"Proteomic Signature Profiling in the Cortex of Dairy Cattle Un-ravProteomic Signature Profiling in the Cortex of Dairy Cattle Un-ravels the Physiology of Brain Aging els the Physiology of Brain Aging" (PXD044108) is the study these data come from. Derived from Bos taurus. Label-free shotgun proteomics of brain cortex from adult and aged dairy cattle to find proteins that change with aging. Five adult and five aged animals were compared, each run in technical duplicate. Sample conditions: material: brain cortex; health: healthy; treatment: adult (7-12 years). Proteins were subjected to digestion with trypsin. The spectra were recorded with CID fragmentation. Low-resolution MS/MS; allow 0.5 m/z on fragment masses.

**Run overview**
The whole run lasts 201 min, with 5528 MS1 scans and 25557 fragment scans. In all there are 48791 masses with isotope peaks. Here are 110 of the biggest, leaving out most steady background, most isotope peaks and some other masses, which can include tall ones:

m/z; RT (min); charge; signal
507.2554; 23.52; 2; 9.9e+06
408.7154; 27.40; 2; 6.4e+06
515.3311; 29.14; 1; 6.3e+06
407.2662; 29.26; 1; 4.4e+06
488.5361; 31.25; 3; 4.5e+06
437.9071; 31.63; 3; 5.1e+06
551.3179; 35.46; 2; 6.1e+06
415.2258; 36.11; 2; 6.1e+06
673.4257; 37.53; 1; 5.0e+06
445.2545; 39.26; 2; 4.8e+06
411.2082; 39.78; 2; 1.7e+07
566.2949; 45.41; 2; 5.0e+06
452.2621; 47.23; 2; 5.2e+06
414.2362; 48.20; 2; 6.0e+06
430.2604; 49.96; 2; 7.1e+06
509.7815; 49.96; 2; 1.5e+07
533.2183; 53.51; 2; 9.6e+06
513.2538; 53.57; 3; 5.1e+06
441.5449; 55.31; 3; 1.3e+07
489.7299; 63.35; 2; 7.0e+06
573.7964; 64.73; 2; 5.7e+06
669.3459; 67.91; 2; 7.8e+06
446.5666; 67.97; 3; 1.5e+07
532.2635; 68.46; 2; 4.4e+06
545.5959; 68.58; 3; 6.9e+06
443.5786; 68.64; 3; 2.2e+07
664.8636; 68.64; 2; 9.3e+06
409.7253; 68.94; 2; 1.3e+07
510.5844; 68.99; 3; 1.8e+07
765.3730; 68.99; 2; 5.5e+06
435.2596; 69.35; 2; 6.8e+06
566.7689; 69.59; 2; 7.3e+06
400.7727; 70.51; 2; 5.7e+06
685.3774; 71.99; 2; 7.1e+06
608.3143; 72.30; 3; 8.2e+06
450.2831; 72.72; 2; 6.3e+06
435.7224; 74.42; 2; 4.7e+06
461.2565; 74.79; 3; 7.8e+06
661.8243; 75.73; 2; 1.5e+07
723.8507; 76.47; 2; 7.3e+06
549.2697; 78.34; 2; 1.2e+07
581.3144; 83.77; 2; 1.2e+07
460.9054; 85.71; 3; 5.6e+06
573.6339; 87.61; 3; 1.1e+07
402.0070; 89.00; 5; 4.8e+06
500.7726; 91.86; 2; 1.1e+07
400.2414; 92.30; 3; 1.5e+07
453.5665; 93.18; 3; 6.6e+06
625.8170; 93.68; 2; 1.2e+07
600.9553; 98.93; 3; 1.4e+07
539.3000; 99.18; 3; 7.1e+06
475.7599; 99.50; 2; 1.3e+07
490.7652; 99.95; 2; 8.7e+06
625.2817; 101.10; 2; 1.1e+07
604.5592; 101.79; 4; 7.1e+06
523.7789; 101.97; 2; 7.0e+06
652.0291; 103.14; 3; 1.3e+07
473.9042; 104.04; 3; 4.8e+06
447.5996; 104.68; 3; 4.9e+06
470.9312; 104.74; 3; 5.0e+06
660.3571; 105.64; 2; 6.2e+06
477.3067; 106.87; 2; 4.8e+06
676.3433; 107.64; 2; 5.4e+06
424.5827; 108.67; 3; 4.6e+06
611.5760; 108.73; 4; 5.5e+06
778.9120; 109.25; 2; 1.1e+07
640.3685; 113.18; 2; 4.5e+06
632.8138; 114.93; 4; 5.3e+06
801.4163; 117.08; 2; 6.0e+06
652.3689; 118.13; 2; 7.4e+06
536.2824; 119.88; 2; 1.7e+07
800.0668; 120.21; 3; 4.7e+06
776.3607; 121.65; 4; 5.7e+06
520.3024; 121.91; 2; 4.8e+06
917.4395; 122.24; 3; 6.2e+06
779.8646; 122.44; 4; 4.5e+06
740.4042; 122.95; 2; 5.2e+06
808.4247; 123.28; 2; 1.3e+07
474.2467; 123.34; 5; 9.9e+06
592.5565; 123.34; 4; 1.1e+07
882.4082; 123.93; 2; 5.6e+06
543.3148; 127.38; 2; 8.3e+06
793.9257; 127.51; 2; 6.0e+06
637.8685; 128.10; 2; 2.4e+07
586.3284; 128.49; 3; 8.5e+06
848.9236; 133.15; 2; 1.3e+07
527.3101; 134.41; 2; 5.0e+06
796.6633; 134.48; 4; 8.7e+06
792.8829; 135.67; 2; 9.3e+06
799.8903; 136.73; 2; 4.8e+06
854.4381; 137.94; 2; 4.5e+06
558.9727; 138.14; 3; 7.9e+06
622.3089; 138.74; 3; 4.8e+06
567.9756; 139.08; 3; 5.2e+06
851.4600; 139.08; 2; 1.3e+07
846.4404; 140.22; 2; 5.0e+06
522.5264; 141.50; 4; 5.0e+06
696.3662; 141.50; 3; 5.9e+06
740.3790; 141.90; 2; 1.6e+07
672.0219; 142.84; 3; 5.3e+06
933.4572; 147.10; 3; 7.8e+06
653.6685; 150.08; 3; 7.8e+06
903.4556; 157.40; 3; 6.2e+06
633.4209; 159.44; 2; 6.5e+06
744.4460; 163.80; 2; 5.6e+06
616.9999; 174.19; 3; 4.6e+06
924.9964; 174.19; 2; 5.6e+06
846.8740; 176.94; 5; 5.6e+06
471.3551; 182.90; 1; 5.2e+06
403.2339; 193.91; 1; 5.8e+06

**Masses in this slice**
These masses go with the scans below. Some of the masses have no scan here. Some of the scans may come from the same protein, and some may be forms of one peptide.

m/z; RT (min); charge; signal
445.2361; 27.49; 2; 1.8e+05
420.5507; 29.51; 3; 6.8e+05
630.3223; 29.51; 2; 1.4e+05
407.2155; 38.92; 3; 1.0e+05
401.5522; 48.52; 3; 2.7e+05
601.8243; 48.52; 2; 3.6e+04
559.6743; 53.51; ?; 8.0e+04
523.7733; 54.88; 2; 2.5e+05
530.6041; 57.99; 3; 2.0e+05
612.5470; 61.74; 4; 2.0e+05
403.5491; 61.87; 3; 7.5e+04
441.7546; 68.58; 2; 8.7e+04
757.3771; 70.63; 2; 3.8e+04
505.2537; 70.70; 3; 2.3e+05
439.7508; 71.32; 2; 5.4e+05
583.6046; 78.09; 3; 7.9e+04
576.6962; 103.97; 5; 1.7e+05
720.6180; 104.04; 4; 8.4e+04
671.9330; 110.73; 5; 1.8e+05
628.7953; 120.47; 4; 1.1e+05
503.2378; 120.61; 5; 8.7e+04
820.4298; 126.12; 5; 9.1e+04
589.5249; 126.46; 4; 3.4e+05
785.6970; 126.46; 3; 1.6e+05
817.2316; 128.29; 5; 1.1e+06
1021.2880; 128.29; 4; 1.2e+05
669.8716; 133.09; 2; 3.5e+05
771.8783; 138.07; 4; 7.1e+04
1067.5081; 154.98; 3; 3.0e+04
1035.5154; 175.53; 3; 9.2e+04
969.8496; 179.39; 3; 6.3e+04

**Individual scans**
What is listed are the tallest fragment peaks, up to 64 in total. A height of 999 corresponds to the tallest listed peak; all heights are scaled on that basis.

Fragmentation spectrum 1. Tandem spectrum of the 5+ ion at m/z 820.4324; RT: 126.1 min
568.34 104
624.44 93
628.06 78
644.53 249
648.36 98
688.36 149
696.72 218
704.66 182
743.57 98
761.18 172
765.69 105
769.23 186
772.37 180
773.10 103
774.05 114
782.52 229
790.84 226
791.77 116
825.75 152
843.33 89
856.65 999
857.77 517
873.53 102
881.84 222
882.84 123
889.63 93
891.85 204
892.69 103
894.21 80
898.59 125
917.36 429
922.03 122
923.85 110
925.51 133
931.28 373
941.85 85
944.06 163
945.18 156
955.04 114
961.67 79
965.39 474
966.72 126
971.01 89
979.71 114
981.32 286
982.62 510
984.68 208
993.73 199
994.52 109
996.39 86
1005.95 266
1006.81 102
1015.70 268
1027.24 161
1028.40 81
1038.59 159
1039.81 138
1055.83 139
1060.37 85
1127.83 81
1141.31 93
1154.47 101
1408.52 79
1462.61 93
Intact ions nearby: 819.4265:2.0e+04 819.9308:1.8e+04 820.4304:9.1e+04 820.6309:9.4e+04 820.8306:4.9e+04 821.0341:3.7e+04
Peptide call: KIHEEEVRELQEQLAQQQVHVEM[Oxidation]DVAKPDLTAALR isolated at M+1 (0.30) or KIHEEEVRELQ[Deamidated]EQLAQQQVHVEM[Oxidation]DVAKPDLTAALR (0.20) or KIHEEEVR[Deamidated]ELQEQLAQQQVHVEM[Oxidation]DVAKPDLTAALR (0.20) or KIHEEEVRELQEQ[Deamidated]LAQQQVHVEM[Oxidation]DVAKPDLTAALR (0.10)
Protein: Glial fibrillary acidic protein (GFAP, Q28115)
Peaks accounted for, taking the likeliest candidate: 628.06 y17 3+ | 644.53 y6 | 696.72 b11 2+ | 761.18 b12 2+ | 856.65 y8 | 857.77 y8 isotope | 881.84 b14 2+ | 917.36 b15 2+ | 966.72 y9-H2O | 981.32 b16 2+ | 984.68 y9 | 1055.83 y10

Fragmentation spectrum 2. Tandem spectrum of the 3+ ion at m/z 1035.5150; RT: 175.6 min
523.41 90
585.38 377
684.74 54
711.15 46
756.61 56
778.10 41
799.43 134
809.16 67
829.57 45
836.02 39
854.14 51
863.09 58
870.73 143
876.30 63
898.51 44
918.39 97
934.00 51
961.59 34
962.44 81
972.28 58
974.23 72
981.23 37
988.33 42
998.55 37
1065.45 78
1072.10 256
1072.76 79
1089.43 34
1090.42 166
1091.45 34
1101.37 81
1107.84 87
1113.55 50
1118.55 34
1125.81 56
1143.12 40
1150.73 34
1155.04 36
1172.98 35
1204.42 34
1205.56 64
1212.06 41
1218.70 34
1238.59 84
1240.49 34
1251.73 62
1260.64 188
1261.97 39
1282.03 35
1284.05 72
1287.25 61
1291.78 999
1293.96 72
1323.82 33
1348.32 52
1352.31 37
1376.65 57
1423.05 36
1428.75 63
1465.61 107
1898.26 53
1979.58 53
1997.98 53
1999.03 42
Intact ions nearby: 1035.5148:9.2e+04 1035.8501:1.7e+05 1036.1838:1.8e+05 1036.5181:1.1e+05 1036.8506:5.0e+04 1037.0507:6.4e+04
Peptide call: [Acetyl]-AAPAGLPAEAAGAEC[Carbamidomethyl]SEEALAAALADVPELAR (0.90)
Protein: 1,4-alpha-glucan-branching enzyme (GBE1, A0A3Q1MPG8)
Peaks accounted for: 523.41 b6 | 585.38 y5 | 799.43 y7 | 863.09 b18 2+ | 870.73 y8 | 898.51 b19 2+ | 962.44 b11 | 1072.10 y21 2+ | 1090.42 b13 | 1091.45 b13 isotope | 1107.84 y22 2+ | 1125.81 y11 | 1143.12 y23 2+ | 1251.73 b27-H2O 2+ | 1260.64 b27 2+ | 1291.78 y26 2+ | 1348.32 y27 2+ | 1376.65 y28 2+ | 1465.61 b31 2+ | 1997.98 y19-NH3 | 1999.03 y19-NH3 isotope

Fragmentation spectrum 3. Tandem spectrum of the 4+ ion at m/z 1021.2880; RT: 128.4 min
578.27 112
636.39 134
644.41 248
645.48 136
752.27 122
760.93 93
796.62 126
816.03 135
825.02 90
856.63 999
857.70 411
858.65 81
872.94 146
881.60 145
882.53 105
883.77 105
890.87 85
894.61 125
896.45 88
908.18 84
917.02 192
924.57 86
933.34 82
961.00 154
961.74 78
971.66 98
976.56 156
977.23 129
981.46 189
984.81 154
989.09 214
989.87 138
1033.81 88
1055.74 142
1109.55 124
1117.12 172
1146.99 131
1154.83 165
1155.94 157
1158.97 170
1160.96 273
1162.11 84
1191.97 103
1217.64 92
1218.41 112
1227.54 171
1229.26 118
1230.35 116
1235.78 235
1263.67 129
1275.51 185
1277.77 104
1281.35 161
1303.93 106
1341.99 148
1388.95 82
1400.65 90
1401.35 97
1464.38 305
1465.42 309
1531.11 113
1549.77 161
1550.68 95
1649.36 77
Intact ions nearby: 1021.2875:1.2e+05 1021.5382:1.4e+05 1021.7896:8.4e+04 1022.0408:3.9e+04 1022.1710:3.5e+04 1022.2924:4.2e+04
Peptide call: KIHEEEVRELQEQLAQ[Deamidated]QQVHVEMDVAKPDLTAALR (0.55) or KIHEEEVRELQEQLAQQQ[Deamidated]VHVEMDVAKPDLTAALR (0.20) or KIHEEEVRELQEQLAQQ[Deamidated]QVHVEMDVAKPDLTAALR (0.15)
The fragments leave the site open.
Protein: Glial fibrillary acidic protein (GFAP, Q28115)
Peaks accounted for, taking the likeliest candidate: 644.41 y6 | 645.48 y6 isotope | 760.93 b12 2+ | 825.02 b13 2+ | 856.63 y8 | 857.70 y8 isotope | 881.60 b14 2+ | 883.77 y16 2+ | 917.02 b15 2+ | 933.34 y17 2+ | 984.81 y9 | 1055.74 y10 | 1154.83 y11 | 1235.78 a10 or y32 3+ | 1341.99 b22 2+ | 1464.38 b24 2+

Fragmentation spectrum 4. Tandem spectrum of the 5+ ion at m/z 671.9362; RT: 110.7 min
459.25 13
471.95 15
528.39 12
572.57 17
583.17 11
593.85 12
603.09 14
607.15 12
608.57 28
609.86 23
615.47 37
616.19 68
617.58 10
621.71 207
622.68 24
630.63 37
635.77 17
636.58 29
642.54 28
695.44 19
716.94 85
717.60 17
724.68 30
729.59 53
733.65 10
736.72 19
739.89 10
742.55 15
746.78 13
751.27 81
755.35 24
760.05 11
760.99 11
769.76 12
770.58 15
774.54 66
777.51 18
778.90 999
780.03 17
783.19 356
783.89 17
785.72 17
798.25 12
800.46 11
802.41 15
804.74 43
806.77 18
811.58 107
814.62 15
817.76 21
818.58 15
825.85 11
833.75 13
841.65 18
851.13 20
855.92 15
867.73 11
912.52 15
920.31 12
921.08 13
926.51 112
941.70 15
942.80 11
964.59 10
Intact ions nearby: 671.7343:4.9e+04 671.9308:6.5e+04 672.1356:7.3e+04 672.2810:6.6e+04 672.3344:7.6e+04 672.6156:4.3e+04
Peptide call: LIQSHPESAEDLQEKC[Carbamidomethyl]TELNQAWSSLGKR isolated at M+1 (0.45) or LIQSHPESAEDLQEKC[Carbamidomethyl]TELN[Deamidated]QAWSSLGKR (0.20) or LIQSHPESAEDLQEKC[Carbamidomethyl]TELNQ[Deamidated]AWSSLGKR (0.15)
Protein: Spectrin alpha chain, non-erythrocytic 1 (SPTAN1, E1BFB0), if the peptide is right
Peaks accounted for, taking the likeliest candidate: 716.94 y18 3+ | 926.51 y24 3+ or b24-H2O 3+

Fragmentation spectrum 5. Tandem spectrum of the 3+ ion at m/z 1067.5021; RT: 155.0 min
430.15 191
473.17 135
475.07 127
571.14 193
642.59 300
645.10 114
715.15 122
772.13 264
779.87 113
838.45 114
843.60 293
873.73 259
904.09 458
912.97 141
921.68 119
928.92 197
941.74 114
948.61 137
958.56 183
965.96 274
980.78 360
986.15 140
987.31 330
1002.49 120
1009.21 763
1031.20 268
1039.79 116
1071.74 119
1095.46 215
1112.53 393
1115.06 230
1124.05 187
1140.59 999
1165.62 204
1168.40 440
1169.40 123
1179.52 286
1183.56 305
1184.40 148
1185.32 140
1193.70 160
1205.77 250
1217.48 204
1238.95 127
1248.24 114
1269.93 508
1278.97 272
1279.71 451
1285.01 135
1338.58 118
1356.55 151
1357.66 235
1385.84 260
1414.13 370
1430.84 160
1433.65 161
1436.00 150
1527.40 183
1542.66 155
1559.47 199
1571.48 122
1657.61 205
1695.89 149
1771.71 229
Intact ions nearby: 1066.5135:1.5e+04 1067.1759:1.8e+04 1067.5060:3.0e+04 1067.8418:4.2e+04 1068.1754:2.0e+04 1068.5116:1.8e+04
Peptide call: FMN[Deamidated]C[Carbamidomethyl]GQTC[Carbamidomethyl]IAPDYVLC[Carbamidomethyl]EPSLQDLIVQK (0.30) or FMNC[Carbamidomethyl]GQ[Deamidated]TC[Carbamidomethyl]IAPDYVLC[Carbamidomethyl]EPSLQDLIVQK (0.20)
The fragments leave the site open.
Protein: Aldehyde dehydrogenase family 3 member A2 (ALDH3A2, A0A3Q1LJ52), if the peptide is right
Peaks accounted for, taking the likeliest candidate: 571.14 y10 2+ | 772.13 y13 2+ | 843.60 y7 | 1009.21 y17 2+ | 1031.20 b17 2+ | 1095.46 b9-H2O | 1140.59 y10 | 1179.52 b20 2+ | 1269.93 y11 | 1357.66 b23 2+ | 1414.13 b24 2+ | 1527.40 y26 2+ | 1542.66 y13 or b13-NH3 | 1559.47 b13 | 1771.71 b15

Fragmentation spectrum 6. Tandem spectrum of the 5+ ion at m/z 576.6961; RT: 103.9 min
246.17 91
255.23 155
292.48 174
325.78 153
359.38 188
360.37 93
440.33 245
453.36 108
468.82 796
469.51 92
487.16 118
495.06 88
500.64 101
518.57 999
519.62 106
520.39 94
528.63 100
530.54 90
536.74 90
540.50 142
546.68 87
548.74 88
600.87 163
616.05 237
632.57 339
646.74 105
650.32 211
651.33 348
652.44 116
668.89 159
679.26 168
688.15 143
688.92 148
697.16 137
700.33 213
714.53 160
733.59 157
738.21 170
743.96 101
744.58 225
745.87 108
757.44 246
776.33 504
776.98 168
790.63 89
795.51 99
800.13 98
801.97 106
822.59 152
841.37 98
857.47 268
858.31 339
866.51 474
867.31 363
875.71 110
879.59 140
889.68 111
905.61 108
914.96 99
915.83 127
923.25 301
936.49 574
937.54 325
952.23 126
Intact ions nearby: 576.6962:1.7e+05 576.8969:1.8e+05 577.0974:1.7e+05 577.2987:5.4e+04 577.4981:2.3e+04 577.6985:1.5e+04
Peptide call: KKPSIGGGGFSDKDLEDIVGGGDYKPDK (0.99)
Protein: CD99 antigen-like protein 2 (CD99L2, A1A4K1)
Peaks accounted for: 359.38 y3 | 468.82 y9 2+ | 487.16 y4 | 518.57 y10 2+ | 632.57 y12 2+ | 650.32 y5 | 651.33 y18 3+ or b7-NH3 | 688.15 b14 2+ | 744.58 b15 2+ or y14-H2O 2+ | 776.33 y23 3+ | 822.59 y7 | 866.51 b17 2+ | 879.59 y8 | 923.25 b18 2+ | 936.49 y9 | 937.54 y9 isotope

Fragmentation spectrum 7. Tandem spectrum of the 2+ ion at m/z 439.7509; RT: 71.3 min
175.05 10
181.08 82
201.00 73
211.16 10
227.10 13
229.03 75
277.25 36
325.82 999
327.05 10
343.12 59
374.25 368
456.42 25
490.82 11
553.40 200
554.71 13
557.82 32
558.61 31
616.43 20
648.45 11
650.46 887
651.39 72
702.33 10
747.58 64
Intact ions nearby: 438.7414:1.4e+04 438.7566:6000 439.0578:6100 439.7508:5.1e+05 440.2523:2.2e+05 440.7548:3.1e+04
Peptide call: MPPPLPAR (0.99)
Protein: Glial fibrillary acidic protein (GFAP, Q28115)
Peaks accounted for: 201.00 a2 | 277.25 y5 2+ | 325.82 y6 2+ | 343.12 y3 | 374.25 y7 2+ | 456.42 y4 | 553.40 y5 | 650.46 y6 | 651.39 y6 isotope | 747.58 y7

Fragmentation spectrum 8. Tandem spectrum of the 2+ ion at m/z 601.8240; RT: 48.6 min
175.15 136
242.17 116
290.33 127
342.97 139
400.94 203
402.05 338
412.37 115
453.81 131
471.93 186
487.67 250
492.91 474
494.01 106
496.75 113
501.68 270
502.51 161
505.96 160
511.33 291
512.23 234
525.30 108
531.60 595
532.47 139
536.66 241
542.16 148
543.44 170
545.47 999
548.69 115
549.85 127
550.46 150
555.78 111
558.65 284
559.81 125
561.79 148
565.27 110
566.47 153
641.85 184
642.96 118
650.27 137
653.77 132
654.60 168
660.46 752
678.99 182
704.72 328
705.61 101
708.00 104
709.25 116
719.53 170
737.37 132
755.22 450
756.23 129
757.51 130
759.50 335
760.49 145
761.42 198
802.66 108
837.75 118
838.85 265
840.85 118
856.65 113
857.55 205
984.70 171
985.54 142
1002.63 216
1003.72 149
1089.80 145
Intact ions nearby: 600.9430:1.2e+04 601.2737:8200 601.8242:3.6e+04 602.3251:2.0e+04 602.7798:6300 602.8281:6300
Peptide call: ISENVEEVKR (0.99)
Protein: Syntaxin-1A (STX1A, P32850)
Peaks accounted for: 175.15 y1 | 492.91 y8-H2O 2+ | 525.30 b5-H2O | 531.60 y4 | 532.47 y4 isotope | 543.44 b5 | 545.47 y9 2+ | 660.46 y5 | 759.50 y6 | 760.49 y6 isotope | 1002.63 y8 | 1003.72 y8 isotope

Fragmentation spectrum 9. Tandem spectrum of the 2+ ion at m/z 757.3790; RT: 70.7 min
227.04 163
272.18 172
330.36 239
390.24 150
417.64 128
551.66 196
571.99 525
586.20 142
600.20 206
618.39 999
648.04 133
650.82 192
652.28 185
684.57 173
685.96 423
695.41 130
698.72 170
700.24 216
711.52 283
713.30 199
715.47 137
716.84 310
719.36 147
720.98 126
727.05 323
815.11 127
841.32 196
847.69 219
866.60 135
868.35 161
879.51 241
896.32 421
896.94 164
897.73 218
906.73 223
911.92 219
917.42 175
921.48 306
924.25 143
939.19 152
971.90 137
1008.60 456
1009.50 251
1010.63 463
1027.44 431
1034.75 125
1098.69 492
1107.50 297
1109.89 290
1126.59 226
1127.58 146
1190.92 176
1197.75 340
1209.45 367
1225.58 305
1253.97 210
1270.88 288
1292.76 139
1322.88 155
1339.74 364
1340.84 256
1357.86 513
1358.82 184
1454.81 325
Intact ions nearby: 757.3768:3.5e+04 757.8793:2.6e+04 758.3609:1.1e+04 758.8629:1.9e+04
Peptide call: RSYVSSSEMVVGGR (0.99)
Protein: Glial fibrillary acidic protein (GFAP, Q28115)
Peaks accounted for: 227.04 b2-NH3 | 272.18 y3-NH3 | 390.24 b3-NH3 | 618.39 y6 | 652.28 a6 | 879.51 b8-NH3 | 896.32 b8 | 921.48 y9 | 1008.60 y10 | 1027.44 b9 | 1107.50 y11 | 1126.59 b10 | 1127.58 b10 isotope | 1225.58 b11 | 1270.88 y12 | 1339.74 b13 | 1340.84 b13 isotope | 1357.86 y13 | 1358.82 y13 isotope

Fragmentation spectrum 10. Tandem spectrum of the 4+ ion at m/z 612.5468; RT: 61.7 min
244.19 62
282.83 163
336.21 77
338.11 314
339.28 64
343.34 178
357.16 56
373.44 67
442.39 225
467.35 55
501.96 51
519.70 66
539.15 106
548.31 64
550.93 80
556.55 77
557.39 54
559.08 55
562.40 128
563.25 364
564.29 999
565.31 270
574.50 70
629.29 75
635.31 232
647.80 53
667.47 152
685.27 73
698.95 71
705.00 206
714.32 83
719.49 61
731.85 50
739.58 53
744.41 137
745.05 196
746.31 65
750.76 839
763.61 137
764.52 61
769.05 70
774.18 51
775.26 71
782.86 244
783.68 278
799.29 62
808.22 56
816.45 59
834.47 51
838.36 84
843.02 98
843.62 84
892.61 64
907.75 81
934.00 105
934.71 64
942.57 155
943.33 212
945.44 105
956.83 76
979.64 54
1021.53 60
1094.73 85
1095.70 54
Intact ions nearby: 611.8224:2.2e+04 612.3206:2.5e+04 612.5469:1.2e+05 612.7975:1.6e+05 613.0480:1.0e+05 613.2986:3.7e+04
Peptide call: VVHLYRN[Deamidated]GKDQDEEQAPEYR (0.80) or VVHLYR[Deamidated]NGKDQDEEQAPEYR (0.10)
The fragments leave the site open.
Protein: Myelin-oligodendrocyte glycoprotein (MOG, P55803)
Peaks accounted for, taking the likeliest candidate: 282.83 y4 2+ | 336.21 b3 | 338.11 y2 | 442.39 b7 2+ | 467.35 y3 | 562.40 b14 3+ | 564.29 y4 | 565.31 y4 isotope | 635.31 y5 | 705.00 b12-H2O 2+ or y17 3+ | 714.32 b12 2+ | 750.76 y18 3+ | 763.61 y6 | 764.52 y6 isotope | 782.86 y13 2+ | 783.68 y19 3+ | 843.02 b14 2+ | 892.61 y7 | 942.57 b16 2+ | 1021.53 y8

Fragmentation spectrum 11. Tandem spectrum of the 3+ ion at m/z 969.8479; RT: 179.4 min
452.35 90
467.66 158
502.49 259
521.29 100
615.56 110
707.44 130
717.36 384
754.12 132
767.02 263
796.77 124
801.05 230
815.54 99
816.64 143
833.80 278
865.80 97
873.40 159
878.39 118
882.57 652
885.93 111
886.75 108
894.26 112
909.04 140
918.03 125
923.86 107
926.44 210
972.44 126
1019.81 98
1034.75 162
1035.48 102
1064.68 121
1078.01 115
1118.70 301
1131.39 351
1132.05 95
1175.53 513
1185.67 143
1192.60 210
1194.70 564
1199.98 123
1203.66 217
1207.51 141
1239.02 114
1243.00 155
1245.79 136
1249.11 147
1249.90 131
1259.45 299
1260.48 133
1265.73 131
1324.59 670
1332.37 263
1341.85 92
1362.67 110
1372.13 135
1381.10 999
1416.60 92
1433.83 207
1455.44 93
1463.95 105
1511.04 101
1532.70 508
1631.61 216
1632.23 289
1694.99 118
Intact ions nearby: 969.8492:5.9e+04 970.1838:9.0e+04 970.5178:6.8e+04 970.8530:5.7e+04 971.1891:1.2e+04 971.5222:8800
Peptide call: LLPQYLDQDLYAVVTGGVEETTELLK (0.90)
Protein: Aldehyde dehydrogenase family 3 member A2 (ALDH3A2, A0A3Q1LJ52)
Peaks accounted for: 452.35 b4 | 502.49 y4 | 615.56 b5 | 717.36 b12 2+ | 767.02 b13 2+ | 815.54 y7-H2O or a7 | 816.64 b14 2+ | 833.80 y7 | 1118.70 y10 | 1175.53 y11 | 1194.70 b22-H2O 2+ | 1203.66 b22 2+ | 1259.45 b23-H2O 2+ | 1324.59 b24 2+ | 1362.67 b11 | 1381.10 b25 2+ | 1433.83 b12 | 1532.70 b13

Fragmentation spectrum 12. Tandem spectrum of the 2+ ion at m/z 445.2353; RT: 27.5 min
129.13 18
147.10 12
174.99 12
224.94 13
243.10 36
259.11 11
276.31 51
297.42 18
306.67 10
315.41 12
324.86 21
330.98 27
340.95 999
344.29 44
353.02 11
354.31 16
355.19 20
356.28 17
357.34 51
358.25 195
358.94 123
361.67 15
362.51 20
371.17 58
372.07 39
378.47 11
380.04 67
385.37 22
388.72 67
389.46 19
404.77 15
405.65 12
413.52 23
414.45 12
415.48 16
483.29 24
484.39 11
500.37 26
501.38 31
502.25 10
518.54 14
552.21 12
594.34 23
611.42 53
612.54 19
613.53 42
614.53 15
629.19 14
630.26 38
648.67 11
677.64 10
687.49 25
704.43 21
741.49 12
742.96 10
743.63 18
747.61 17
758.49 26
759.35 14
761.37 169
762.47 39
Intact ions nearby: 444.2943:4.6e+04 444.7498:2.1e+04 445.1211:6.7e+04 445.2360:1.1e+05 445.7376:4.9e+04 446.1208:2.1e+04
Peptide call: KGGEKEEL (0.99)
Protein: Endoplasmic reticulum resident protein 29 (ERP29, P81623)
Peaks accounted for: 483.29 b5-NH3 | 501.38 y4-NH3 | 502.25 y4-NH3 isotope | 611.42 b6-H2O | 612.54 b6-H2O isotope | 630.26 y5-NH3 | 704.43 y6 | 758.49 b7 | 759.35 b7 isotope | 761.37 y7 | 762.47 y7 isotope

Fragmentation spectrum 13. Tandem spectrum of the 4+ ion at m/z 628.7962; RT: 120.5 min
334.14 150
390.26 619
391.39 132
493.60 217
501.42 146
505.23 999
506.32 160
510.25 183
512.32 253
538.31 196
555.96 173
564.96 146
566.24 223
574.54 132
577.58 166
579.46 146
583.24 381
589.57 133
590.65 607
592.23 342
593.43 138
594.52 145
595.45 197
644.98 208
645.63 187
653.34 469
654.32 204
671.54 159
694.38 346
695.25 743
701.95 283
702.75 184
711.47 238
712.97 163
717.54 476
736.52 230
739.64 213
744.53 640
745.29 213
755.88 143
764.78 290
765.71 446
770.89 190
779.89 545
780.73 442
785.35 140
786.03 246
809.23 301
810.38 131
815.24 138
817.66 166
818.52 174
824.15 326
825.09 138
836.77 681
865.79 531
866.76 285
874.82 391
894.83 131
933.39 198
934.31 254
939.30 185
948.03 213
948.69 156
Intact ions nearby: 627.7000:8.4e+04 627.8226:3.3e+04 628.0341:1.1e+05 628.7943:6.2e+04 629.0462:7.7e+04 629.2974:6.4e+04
Peptide call: FSEHFSIHC[Carbamidomethyl]C[Carbamidomethyl]PPFTFLN[Deamidated]SKR (0.85)
Protein: Myelin-associated oligodendrocyte basic protein (MOBP, Q3ZC17)
Peaks accounted for: 390.26 y3 | 391.39 y3 isotope | 493.60 b8 2+ | 501.42 b4 | 505.23 y4 | 506.32 y4 isotope | 555.96 y13 3+ or y9 2+ | 653.34 b10 2+ | 701.95 b11 2+ | 764.78 y12 2+ | 765.71 y6 | 824.15 b13 2+ | 874.82 b14 2+ | 933.39 y15 2+ | 948.03 b15 2+

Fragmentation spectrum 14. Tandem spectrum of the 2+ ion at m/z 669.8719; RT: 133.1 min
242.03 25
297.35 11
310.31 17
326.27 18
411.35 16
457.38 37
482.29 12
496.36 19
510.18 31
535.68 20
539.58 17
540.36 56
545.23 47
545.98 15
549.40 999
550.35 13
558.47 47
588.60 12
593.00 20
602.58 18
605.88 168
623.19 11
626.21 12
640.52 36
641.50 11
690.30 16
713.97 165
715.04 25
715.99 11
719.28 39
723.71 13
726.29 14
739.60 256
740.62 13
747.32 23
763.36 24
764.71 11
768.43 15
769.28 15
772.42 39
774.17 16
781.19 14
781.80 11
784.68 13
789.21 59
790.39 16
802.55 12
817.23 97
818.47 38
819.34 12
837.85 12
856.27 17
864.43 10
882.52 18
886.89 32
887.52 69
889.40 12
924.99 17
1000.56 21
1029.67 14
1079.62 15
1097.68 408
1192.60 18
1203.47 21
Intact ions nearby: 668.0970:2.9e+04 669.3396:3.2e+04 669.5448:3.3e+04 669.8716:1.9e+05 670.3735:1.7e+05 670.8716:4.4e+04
Peptide call: GALPLDTITFYK (0.99)
Protein: Endoplasmic reticulum resident protein 29 (ERP29, P81623)
Peaks accounted for: 242.03 b3 | 457.38 y3 | 549.40 y9 2+ or b6-H2O | 558.47 y4 | 605.88 y10 2+ | 640.52 a7 | 763.36 b8-H2O | 772.42 y6 | 887.52 y7 | 1000.56 y8 | 1097.68 y9

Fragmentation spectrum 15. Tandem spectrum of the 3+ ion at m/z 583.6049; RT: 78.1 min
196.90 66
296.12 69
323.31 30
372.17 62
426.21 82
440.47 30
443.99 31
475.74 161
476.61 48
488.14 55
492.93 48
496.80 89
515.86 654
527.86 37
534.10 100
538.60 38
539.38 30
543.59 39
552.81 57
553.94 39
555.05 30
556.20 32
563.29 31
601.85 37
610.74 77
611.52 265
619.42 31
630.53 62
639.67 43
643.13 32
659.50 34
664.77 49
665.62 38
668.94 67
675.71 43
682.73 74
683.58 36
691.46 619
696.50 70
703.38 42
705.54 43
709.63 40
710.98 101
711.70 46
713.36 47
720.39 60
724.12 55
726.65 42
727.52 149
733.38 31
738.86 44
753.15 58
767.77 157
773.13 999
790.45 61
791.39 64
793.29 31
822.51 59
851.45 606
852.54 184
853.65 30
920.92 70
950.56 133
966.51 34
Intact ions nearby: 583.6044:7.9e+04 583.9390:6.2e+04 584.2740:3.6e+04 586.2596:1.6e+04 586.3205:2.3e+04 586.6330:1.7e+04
Peptide call: GFYC[Carbamidomethyl]NDESIKYPQK (0.90)
Protein: Phospholipid phosphatase 3 (PLPP3, Q3SZE3)
Peaks accounted for: 372.17 y3 | 496.80 y8 2+ | 515.86 y12 3+ | 611.52 y10 2+ | 691.46 y11 2+ | 773.13 y12 2+

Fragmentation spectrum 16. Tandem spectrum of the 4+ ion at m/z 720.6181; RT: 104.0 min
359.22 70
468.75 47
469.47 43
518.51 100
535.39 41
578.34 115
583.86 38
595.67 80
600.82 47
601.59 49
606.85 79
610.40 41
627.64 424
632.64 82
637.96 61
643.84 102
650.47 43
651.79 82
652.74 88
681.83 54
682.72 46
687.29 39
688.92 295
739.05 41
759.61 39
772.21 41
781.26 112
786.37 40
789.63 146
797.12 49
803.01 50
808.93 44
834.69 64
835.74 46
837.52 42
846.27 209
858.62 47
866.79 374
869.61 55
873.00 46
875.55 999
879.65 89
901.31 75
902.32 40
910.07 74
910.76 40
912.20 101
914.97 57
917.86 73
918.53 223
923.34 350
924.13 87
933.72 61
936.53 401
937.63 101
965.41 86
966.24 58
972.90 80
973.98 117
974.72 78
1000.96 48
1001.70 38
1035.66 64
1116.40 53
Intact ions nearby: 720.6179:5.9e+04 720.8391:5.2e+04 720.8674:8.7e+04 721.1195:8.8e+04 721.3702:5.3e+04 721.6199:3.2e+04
Same neutral mass as scan 6, at another charge and at about the same time. The peaks in common include scan 6's b17 2+, b18 2+, y3, y8, y9, y10 2+ and y12 2+.
Peptide call: KKPSIGGGGFSDKDLEDIVGGGDYKPDK (0.90)
Protein: CD99 antigen-like protein 2 (CD99L2, A1A4K1)
Peaks accounted for: 359.22 y3 | 518.51 y10 2+ | 632.64 y12 2+ | 808.93 b16 2+ | 866.79 b17 2+ | 879.65 y8 | 918.53 y9-H2O | 923.34 b18 2+ | 936.53 y9 | 937.63 y9 isotope | 972.90 b19 2+

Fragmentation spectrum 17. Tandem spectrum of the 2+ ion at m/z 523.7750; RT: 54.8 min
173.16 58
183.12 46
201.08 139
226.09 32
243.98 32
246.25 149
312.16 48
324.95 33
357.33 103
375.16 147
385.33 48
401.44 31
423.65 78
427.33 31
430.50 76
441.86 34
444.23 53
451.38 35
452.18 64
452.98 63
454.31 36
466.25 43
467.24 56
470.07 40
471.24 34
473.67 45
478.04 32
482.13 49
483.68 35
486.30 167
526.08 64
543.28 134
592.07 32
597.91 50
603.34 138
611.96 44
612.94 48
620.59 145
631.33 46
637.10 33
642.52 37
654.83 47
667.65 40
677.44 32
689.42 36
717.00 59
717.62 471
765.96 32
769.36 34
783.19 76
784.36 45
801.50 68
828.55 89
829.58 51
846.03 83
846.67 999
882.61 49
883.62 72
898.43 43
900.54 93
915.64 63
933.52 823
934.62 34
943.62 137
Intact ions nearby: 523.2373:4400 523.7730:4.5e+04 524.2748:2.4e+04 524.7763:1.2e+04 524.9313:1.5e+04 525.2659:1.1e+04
Relative to scan 8, the neutral mass is about 156.10 Da lighter. Recurring here: scan 8's b5. Shifted by that mass: that scan's y4 to 375.16 (y3 here), y6 to 603.34 (y5 here), y8 to 846.67 (y7 here).
Peptide call: ISENVEEVK (0.99)
Protein: Syntaxin-1A (STX1A, P32850)
Peaks accounted for: 173.16 a2 | 183.12 b2-H2O | 201.08 b2 | 246.25 y2 | 312.16 b3-H2O | 357.33 y3-H2O | 375.16 y3 | 444.23 b4 | 486.30 y4-H2O | 543.28 b5 | 603.34 y5 | 717.62 y6 | 801.50 b7 | 828.55 y7-H2O | 829.58 y7-H2O isotope | 846.67 y7 | 900.54 b8 | 933.52 y8 | 934.62 y8 isotope

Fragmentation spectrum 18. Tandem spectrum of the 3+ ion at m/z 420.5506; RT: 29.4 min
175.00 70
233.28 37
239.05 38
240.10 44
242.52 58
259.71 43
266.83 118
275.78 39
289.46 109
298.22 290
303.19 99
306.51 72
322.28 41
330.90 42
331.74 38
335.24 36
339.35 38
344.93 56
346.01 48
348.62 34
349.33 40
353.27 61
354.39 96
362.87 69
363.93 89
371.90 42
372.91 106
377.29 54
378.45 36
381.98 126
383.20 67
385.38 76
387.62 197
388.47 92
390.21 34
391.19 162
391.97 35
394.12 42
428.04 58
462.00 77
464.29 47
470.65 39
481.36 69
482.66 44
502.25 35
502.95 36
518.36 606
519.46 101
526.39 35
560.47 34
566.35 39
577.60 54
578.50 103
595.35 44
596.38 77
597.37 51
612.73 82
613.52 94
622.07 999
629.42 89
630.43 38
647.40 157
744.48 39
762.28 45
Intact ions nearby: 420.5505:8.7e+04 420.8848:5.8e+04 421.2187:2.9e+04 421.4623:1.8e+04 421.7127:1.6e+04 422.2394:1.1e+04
Peptide call: QKLQDETNQR (0.99)
Protein: Glial fibrillary acidic protein (GFAP, Q28115)
Peaks accounted for: 298.22 b5-H2O 2+ | 303.19 y2 | 372.91 y6-H2O 2+ | 381.98 y6 2+ | 518.36 y4 | 519.46 y4 isotope | 613.52 b5 | 629.42 y5-H2O | 630.43 y5-H2O isotope | 647.40 y5

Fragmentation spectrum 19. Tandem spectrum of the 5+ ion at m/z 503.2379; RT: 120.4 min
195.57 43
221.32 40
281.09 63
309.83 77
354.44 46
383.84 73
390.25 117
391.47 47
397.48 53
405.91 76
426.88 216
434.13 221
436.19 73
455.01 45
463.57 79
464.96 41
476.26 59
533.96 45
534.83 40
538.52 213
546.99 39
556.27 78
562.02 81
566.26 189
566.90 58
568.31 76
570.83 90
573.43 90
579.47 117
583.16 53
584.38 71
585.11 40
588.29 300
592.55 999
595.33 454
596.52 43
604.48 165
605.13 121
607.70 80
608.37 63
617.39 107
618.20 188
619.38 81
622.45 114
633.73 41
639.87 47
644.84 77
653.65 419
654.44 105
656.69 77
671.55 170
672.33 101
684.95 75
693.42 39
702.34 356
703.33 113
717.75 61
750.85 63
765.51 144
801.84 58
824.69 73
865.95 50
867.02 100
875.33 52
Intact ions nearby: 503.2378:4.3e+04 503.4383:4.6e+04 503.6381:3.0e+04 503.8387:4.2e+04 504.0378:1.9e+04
The same neutral mass as scan 13, at another charge and at about the same time. The peaks in common include that scan's b10 2+, y3 and y6.
Peptide call: FSEHFSIHC[Carbamidomethyl]C[Carbamidomethyl]PPFTFLN[Deamidated]SKR (0.60)
Protein: Myelin-associated oligodendrocyte basic protein (MOBP, Q3ZC17), if the peptide is right
Peaks accounted for: 390.25 y3 | 573.43 b9 2+ | 595.33 y10-H2O 2+ | 604.48 y10 2+ | 618.20 y5 | 619.38 y5 isotope | 622.45 y15 3+ | 653.65 b10 2+ | 671.55 y16 3+ | 765.51 y6

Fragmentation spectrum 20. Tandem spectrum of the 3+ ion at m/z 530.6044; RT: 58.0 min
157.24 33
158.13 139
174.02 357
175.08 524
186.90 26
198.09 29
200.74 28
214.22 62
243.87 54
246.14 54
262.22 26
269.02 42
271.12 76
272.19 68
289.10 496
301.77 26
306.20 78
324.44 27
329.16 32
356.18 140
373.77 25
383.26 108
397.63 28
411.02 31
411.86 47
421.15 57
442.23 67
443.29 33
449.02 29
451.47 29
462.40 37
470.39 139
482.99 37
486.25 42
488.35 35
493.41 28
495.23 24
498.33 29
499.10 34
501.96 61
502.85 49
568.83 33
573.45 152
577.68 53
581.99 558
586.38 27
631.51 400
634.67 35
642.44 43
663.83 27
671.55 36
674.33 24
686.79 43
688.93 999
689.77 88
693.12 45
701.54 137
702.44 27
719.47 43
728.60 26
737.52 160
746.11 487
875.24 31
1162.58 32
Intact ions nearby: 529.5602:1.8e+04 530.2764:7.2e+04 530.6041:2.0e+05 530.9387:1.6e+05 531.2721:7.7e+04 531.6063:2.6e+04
Peptide call: VNDVC[Carbamidomethyl]TNGQDLVKK (0.99)
Protein: Spectrin alpha chain, non-erythrocytic 1 (SPTAN1, E1BFB0)
Peaks accounted for: 214.22 b2 | 329.16 b3 | 356.18 y3-H2O | 451.47 y8 2+ | 470.39 y4-NH3 | 501.96 y9 2+ | 581.99 y10 2+ | 631.51 y11 2+ | 688.93 y12 2+ | 746.11 y13 2+ | 1162.58 y10

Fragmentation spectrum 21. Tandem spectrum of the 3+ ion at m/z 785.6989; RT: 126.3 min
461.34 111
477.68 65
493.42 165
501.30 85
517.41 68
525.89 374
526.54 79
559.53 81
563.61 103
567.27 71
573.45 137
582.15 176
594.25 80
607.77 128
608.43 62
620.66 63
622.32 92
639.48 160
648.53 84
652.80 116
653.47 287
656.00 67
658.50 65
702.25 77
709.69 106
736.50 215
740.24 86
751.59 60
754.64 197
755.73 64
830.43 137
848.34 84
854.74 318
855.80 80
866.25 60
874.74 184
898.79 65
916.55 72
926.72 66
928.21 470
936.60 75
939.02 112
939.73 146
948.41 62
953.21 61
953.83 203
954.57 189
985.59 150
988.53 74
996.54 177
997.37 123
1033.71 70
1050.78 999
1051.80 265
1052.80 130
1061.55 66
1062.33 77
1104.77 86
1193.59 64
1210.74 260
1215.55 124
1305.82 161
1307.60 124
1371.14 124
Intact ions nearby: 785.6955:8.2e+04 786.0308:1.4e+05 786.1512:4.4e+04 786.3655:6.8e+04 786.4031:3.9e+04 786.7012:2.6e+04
Relative to scan 13, the neutral mass is about 157.08 Da lighter. Recurring here: that scan's b4, b8 2+, b10 2+ and b14 2+. Moved by the same mass, divided by the ion's charge: scan 13's y6 to 608.43 (y5 here), y15 2+ to 854.74 (y14 2+ here).
Peptide call: FSEHFSIHC[Carbamidomethyl]C[Carbamidomethyl]PPFTFLNSK (0.99)
Protein: Myelin-associated oligodendrocyte basic protein (MOBP, Q3ZC17)
Peaks accounted for: 461.34 y4 | 477.68 y8 2+ | 493.42 b8 2+ | 501.30 b4 | 525.89 y9 2+ | 573.45 b9 2+ | 608.43 y5 | 648.53 b5 | 653.47 b10 2+ | 709.69 y6 | 754.64 y12 2+ | 854.74 y14 2+ | 874.74 b14 2+ | 928.21 y15 2+ | 936.60 y8-NH3 | 953.83 y8 | 985.59 b8 | 996.54 y16 2+ | 1033.71 y9-NH3 | 1050.78 y9 | 1051.80 y9 isotope | 1104.77 y18 2+ | 1210.74 y10 | 1305.82 b10

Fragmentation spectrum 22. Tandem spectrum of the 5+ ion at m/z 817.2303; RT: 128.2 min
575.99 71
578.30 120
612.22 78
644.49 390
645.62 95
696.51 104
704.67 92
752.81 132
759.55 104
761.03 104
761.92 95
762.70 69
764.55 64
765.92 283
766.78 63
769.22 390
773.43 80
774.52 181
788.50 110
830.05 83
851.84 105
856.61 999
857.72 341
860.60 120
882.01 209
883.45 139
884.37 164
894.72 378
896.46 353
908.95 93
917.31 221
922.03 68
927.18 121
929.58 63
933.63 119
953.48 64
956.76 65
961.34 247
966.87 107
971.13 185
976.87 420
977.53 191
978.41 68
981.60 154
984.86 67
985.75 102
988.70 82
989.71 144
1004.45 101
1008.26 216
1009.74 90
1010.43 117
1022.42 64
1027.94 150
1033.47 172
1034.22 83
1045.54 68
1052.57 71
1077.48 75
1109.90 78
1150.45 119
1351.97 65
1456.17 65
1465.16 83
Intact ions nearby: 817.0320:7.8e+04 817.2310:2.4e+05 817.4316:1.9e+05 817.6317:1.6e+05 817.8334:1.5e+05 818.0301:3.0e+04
Peptide call: KIHEEEVRELQEQ[Deamidated]LAQQQVHVEMDVAKPDLTAALR (0.45) or KIHEEEVR[Deamidated]ELQEQLAQQQVHVEMDVAKPDLTAALR (0.20) or KIHEEEVRELQ[Deamidated]EQLAQQQVHVEMDVAKPDLTAALR (0.20)
The fragments leave the site open.
Protein: Glial fibrillary acidic protein (GFAP, Q28115)
Peaks accounted for, taking the likeliest candidate: 575.99 b9 2+ | 644.49 y6 | 645.62 y6 isotope | 696.51 b11 2+ | 759.55 y7 | 761.03 b12 2+ | 773.43 b19 3+ | 856.61 y8 | 857.72 y8 isotope | 882.01 b14 2+ | 976.87 b24 3+ | 981.60 b16 2+ | 984.86 y9 | 1045.54 b17 2+ | 1109.90 b18 2+ | 1150.45 b9 or b19-H2O 2+ | 1465.16 b24 2+

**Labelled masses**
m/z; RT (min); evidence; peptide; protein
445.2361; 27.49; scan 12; KGGEKEEL; ERP29
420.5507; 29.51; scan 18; QKLQDETNQR; GFAP
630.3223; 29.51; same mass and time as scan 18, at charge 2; QKLQDETNQR; GFAP
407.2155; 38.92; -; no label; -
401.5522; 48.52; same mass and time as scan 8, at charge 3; ISENVEEVKR; STX1A
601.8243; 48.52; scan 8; ISENVEEVKR; STX1A
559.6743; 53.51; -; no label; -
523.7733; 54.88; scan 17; ISENVEEVK; STX1A
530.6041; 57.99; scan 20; VNDVC[Carbamidomethyl]TNGQDLVKK; SPTAN1
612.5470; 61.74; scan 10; VVHLYRN[Deamidated]GKDQDEEQAPEYR (site uncertain); MOG
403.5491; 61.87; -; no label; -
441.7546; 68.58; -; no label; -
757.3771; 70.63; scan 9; RSYVSSSEMVVGGR; GFAP
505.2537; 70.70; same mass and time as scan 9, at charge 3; RSYVSSSEMVVGGR; GFAP
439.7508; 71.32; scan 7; MPPPLPAR; GFAP
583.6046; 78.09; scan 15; GFYC[Carbamidomethyl]NDESIKYPQK; PLPP3
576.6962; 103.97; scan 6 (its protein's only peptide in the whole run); KKPSIGGGGFSDKDLEDIVGGGDYKPDK; CD99L2 (rests on one peptide)
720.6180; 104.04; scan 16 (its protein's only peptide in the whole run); KKPSIGGGGFSDKDLEDIVGGGDYKPDK; CD99L2 (rests on one peptide)
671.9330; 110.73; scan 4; LIQSHPESAEDLQEKC[Carbamidomethyl]TELNQAWSSLGKR isolated at M+1 (only a guess); SPTAN1, if the peptide is right
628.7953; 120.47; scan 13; FSEHFSIHC[Carbamidomethyl]C[Carbamidomethyl]PPFTFLN[Deamidated]SKR; MOBP
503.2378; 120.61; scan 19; FSEHFSIHC[Carbamidomethyl]C[Carbamidomethyl]PPFTFLN[Deamidated]SKR (uncertain); MOBP, if the peptide is right
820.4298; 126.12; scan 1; KIHEEEVRELQEQLAQQQVHVEM[Oxidation]DVAKPDLTAALR isolated at M+1 (modification uncertain); GFAP
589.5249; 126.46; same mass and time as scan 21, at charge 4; FSEHFSIHC[Carbamidomethyl]C[Carbamidomethyl]PPFTFLNSK; MOBP
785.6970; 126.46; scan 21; FSEHFSIHC[Carbamidomethyl]C[Carbamidomethyl]PPFTFLNSK; MOBP
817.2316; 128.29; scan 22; KIHEEEVRELQEQ[Deamidated]LAQQQVHVEMDVAKPDLTAALR (site uncertain); GFAP
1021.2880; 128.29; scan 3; KIHEEEVRELQEQLAQ[Deamidated]QQVHVEMDVAKPDLTAALR (site uncertain); GFAP
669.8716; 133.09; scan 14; GALPLDTITFYK; ERP29
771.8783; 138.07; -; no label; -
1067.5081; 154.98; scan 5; FMN[Deamidated]C[Carbamidomethyl]GQTC[Carbamidomethyl]IAPDYVLC[Carbamidomethyl]EPSLQDLIVQK (only a guess); ALDH3A2, if the peptide is right
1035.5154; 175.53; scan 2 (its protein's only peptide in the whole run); [Acetyl]-AAPAGLPAEAAGAEC[Carbamidomethyl]SEEALAAALADVPELAR; GBE1 (rests on one peptide)
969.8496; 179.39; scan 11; LLPQYLDQDLYAVVTGGVEETTELLK; ALDH3A2

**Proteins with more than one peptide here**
- Scans 1, 3, 7, 9, 18 and 22: 4 peptides of Glial fibrillary acidic protein (GFAP, Q28115). These scans cover residues 12-25, 38-45, 149-158 and 198-232 of its 428 residues.
- Scans 8 and 17: 2 peptides of Syntaxin-1A (STX1A, P32850). These scans cover residues 47-56 of its 288 residues.
- Scans 12 and 14: 2 peptides of Endoplasmic reticulum resident protein 29 (ERP29, P81623). These scans cover residues 34-45 and 251-258 of its 258 residues.
- Scans 13 and 21: 2 peptides of Myelin-associated oligodendrocyte basic protein (MOBP, Q3ZC17). These scans cover residues 18-37 of its 81 residues. Scan 19 may belong here too.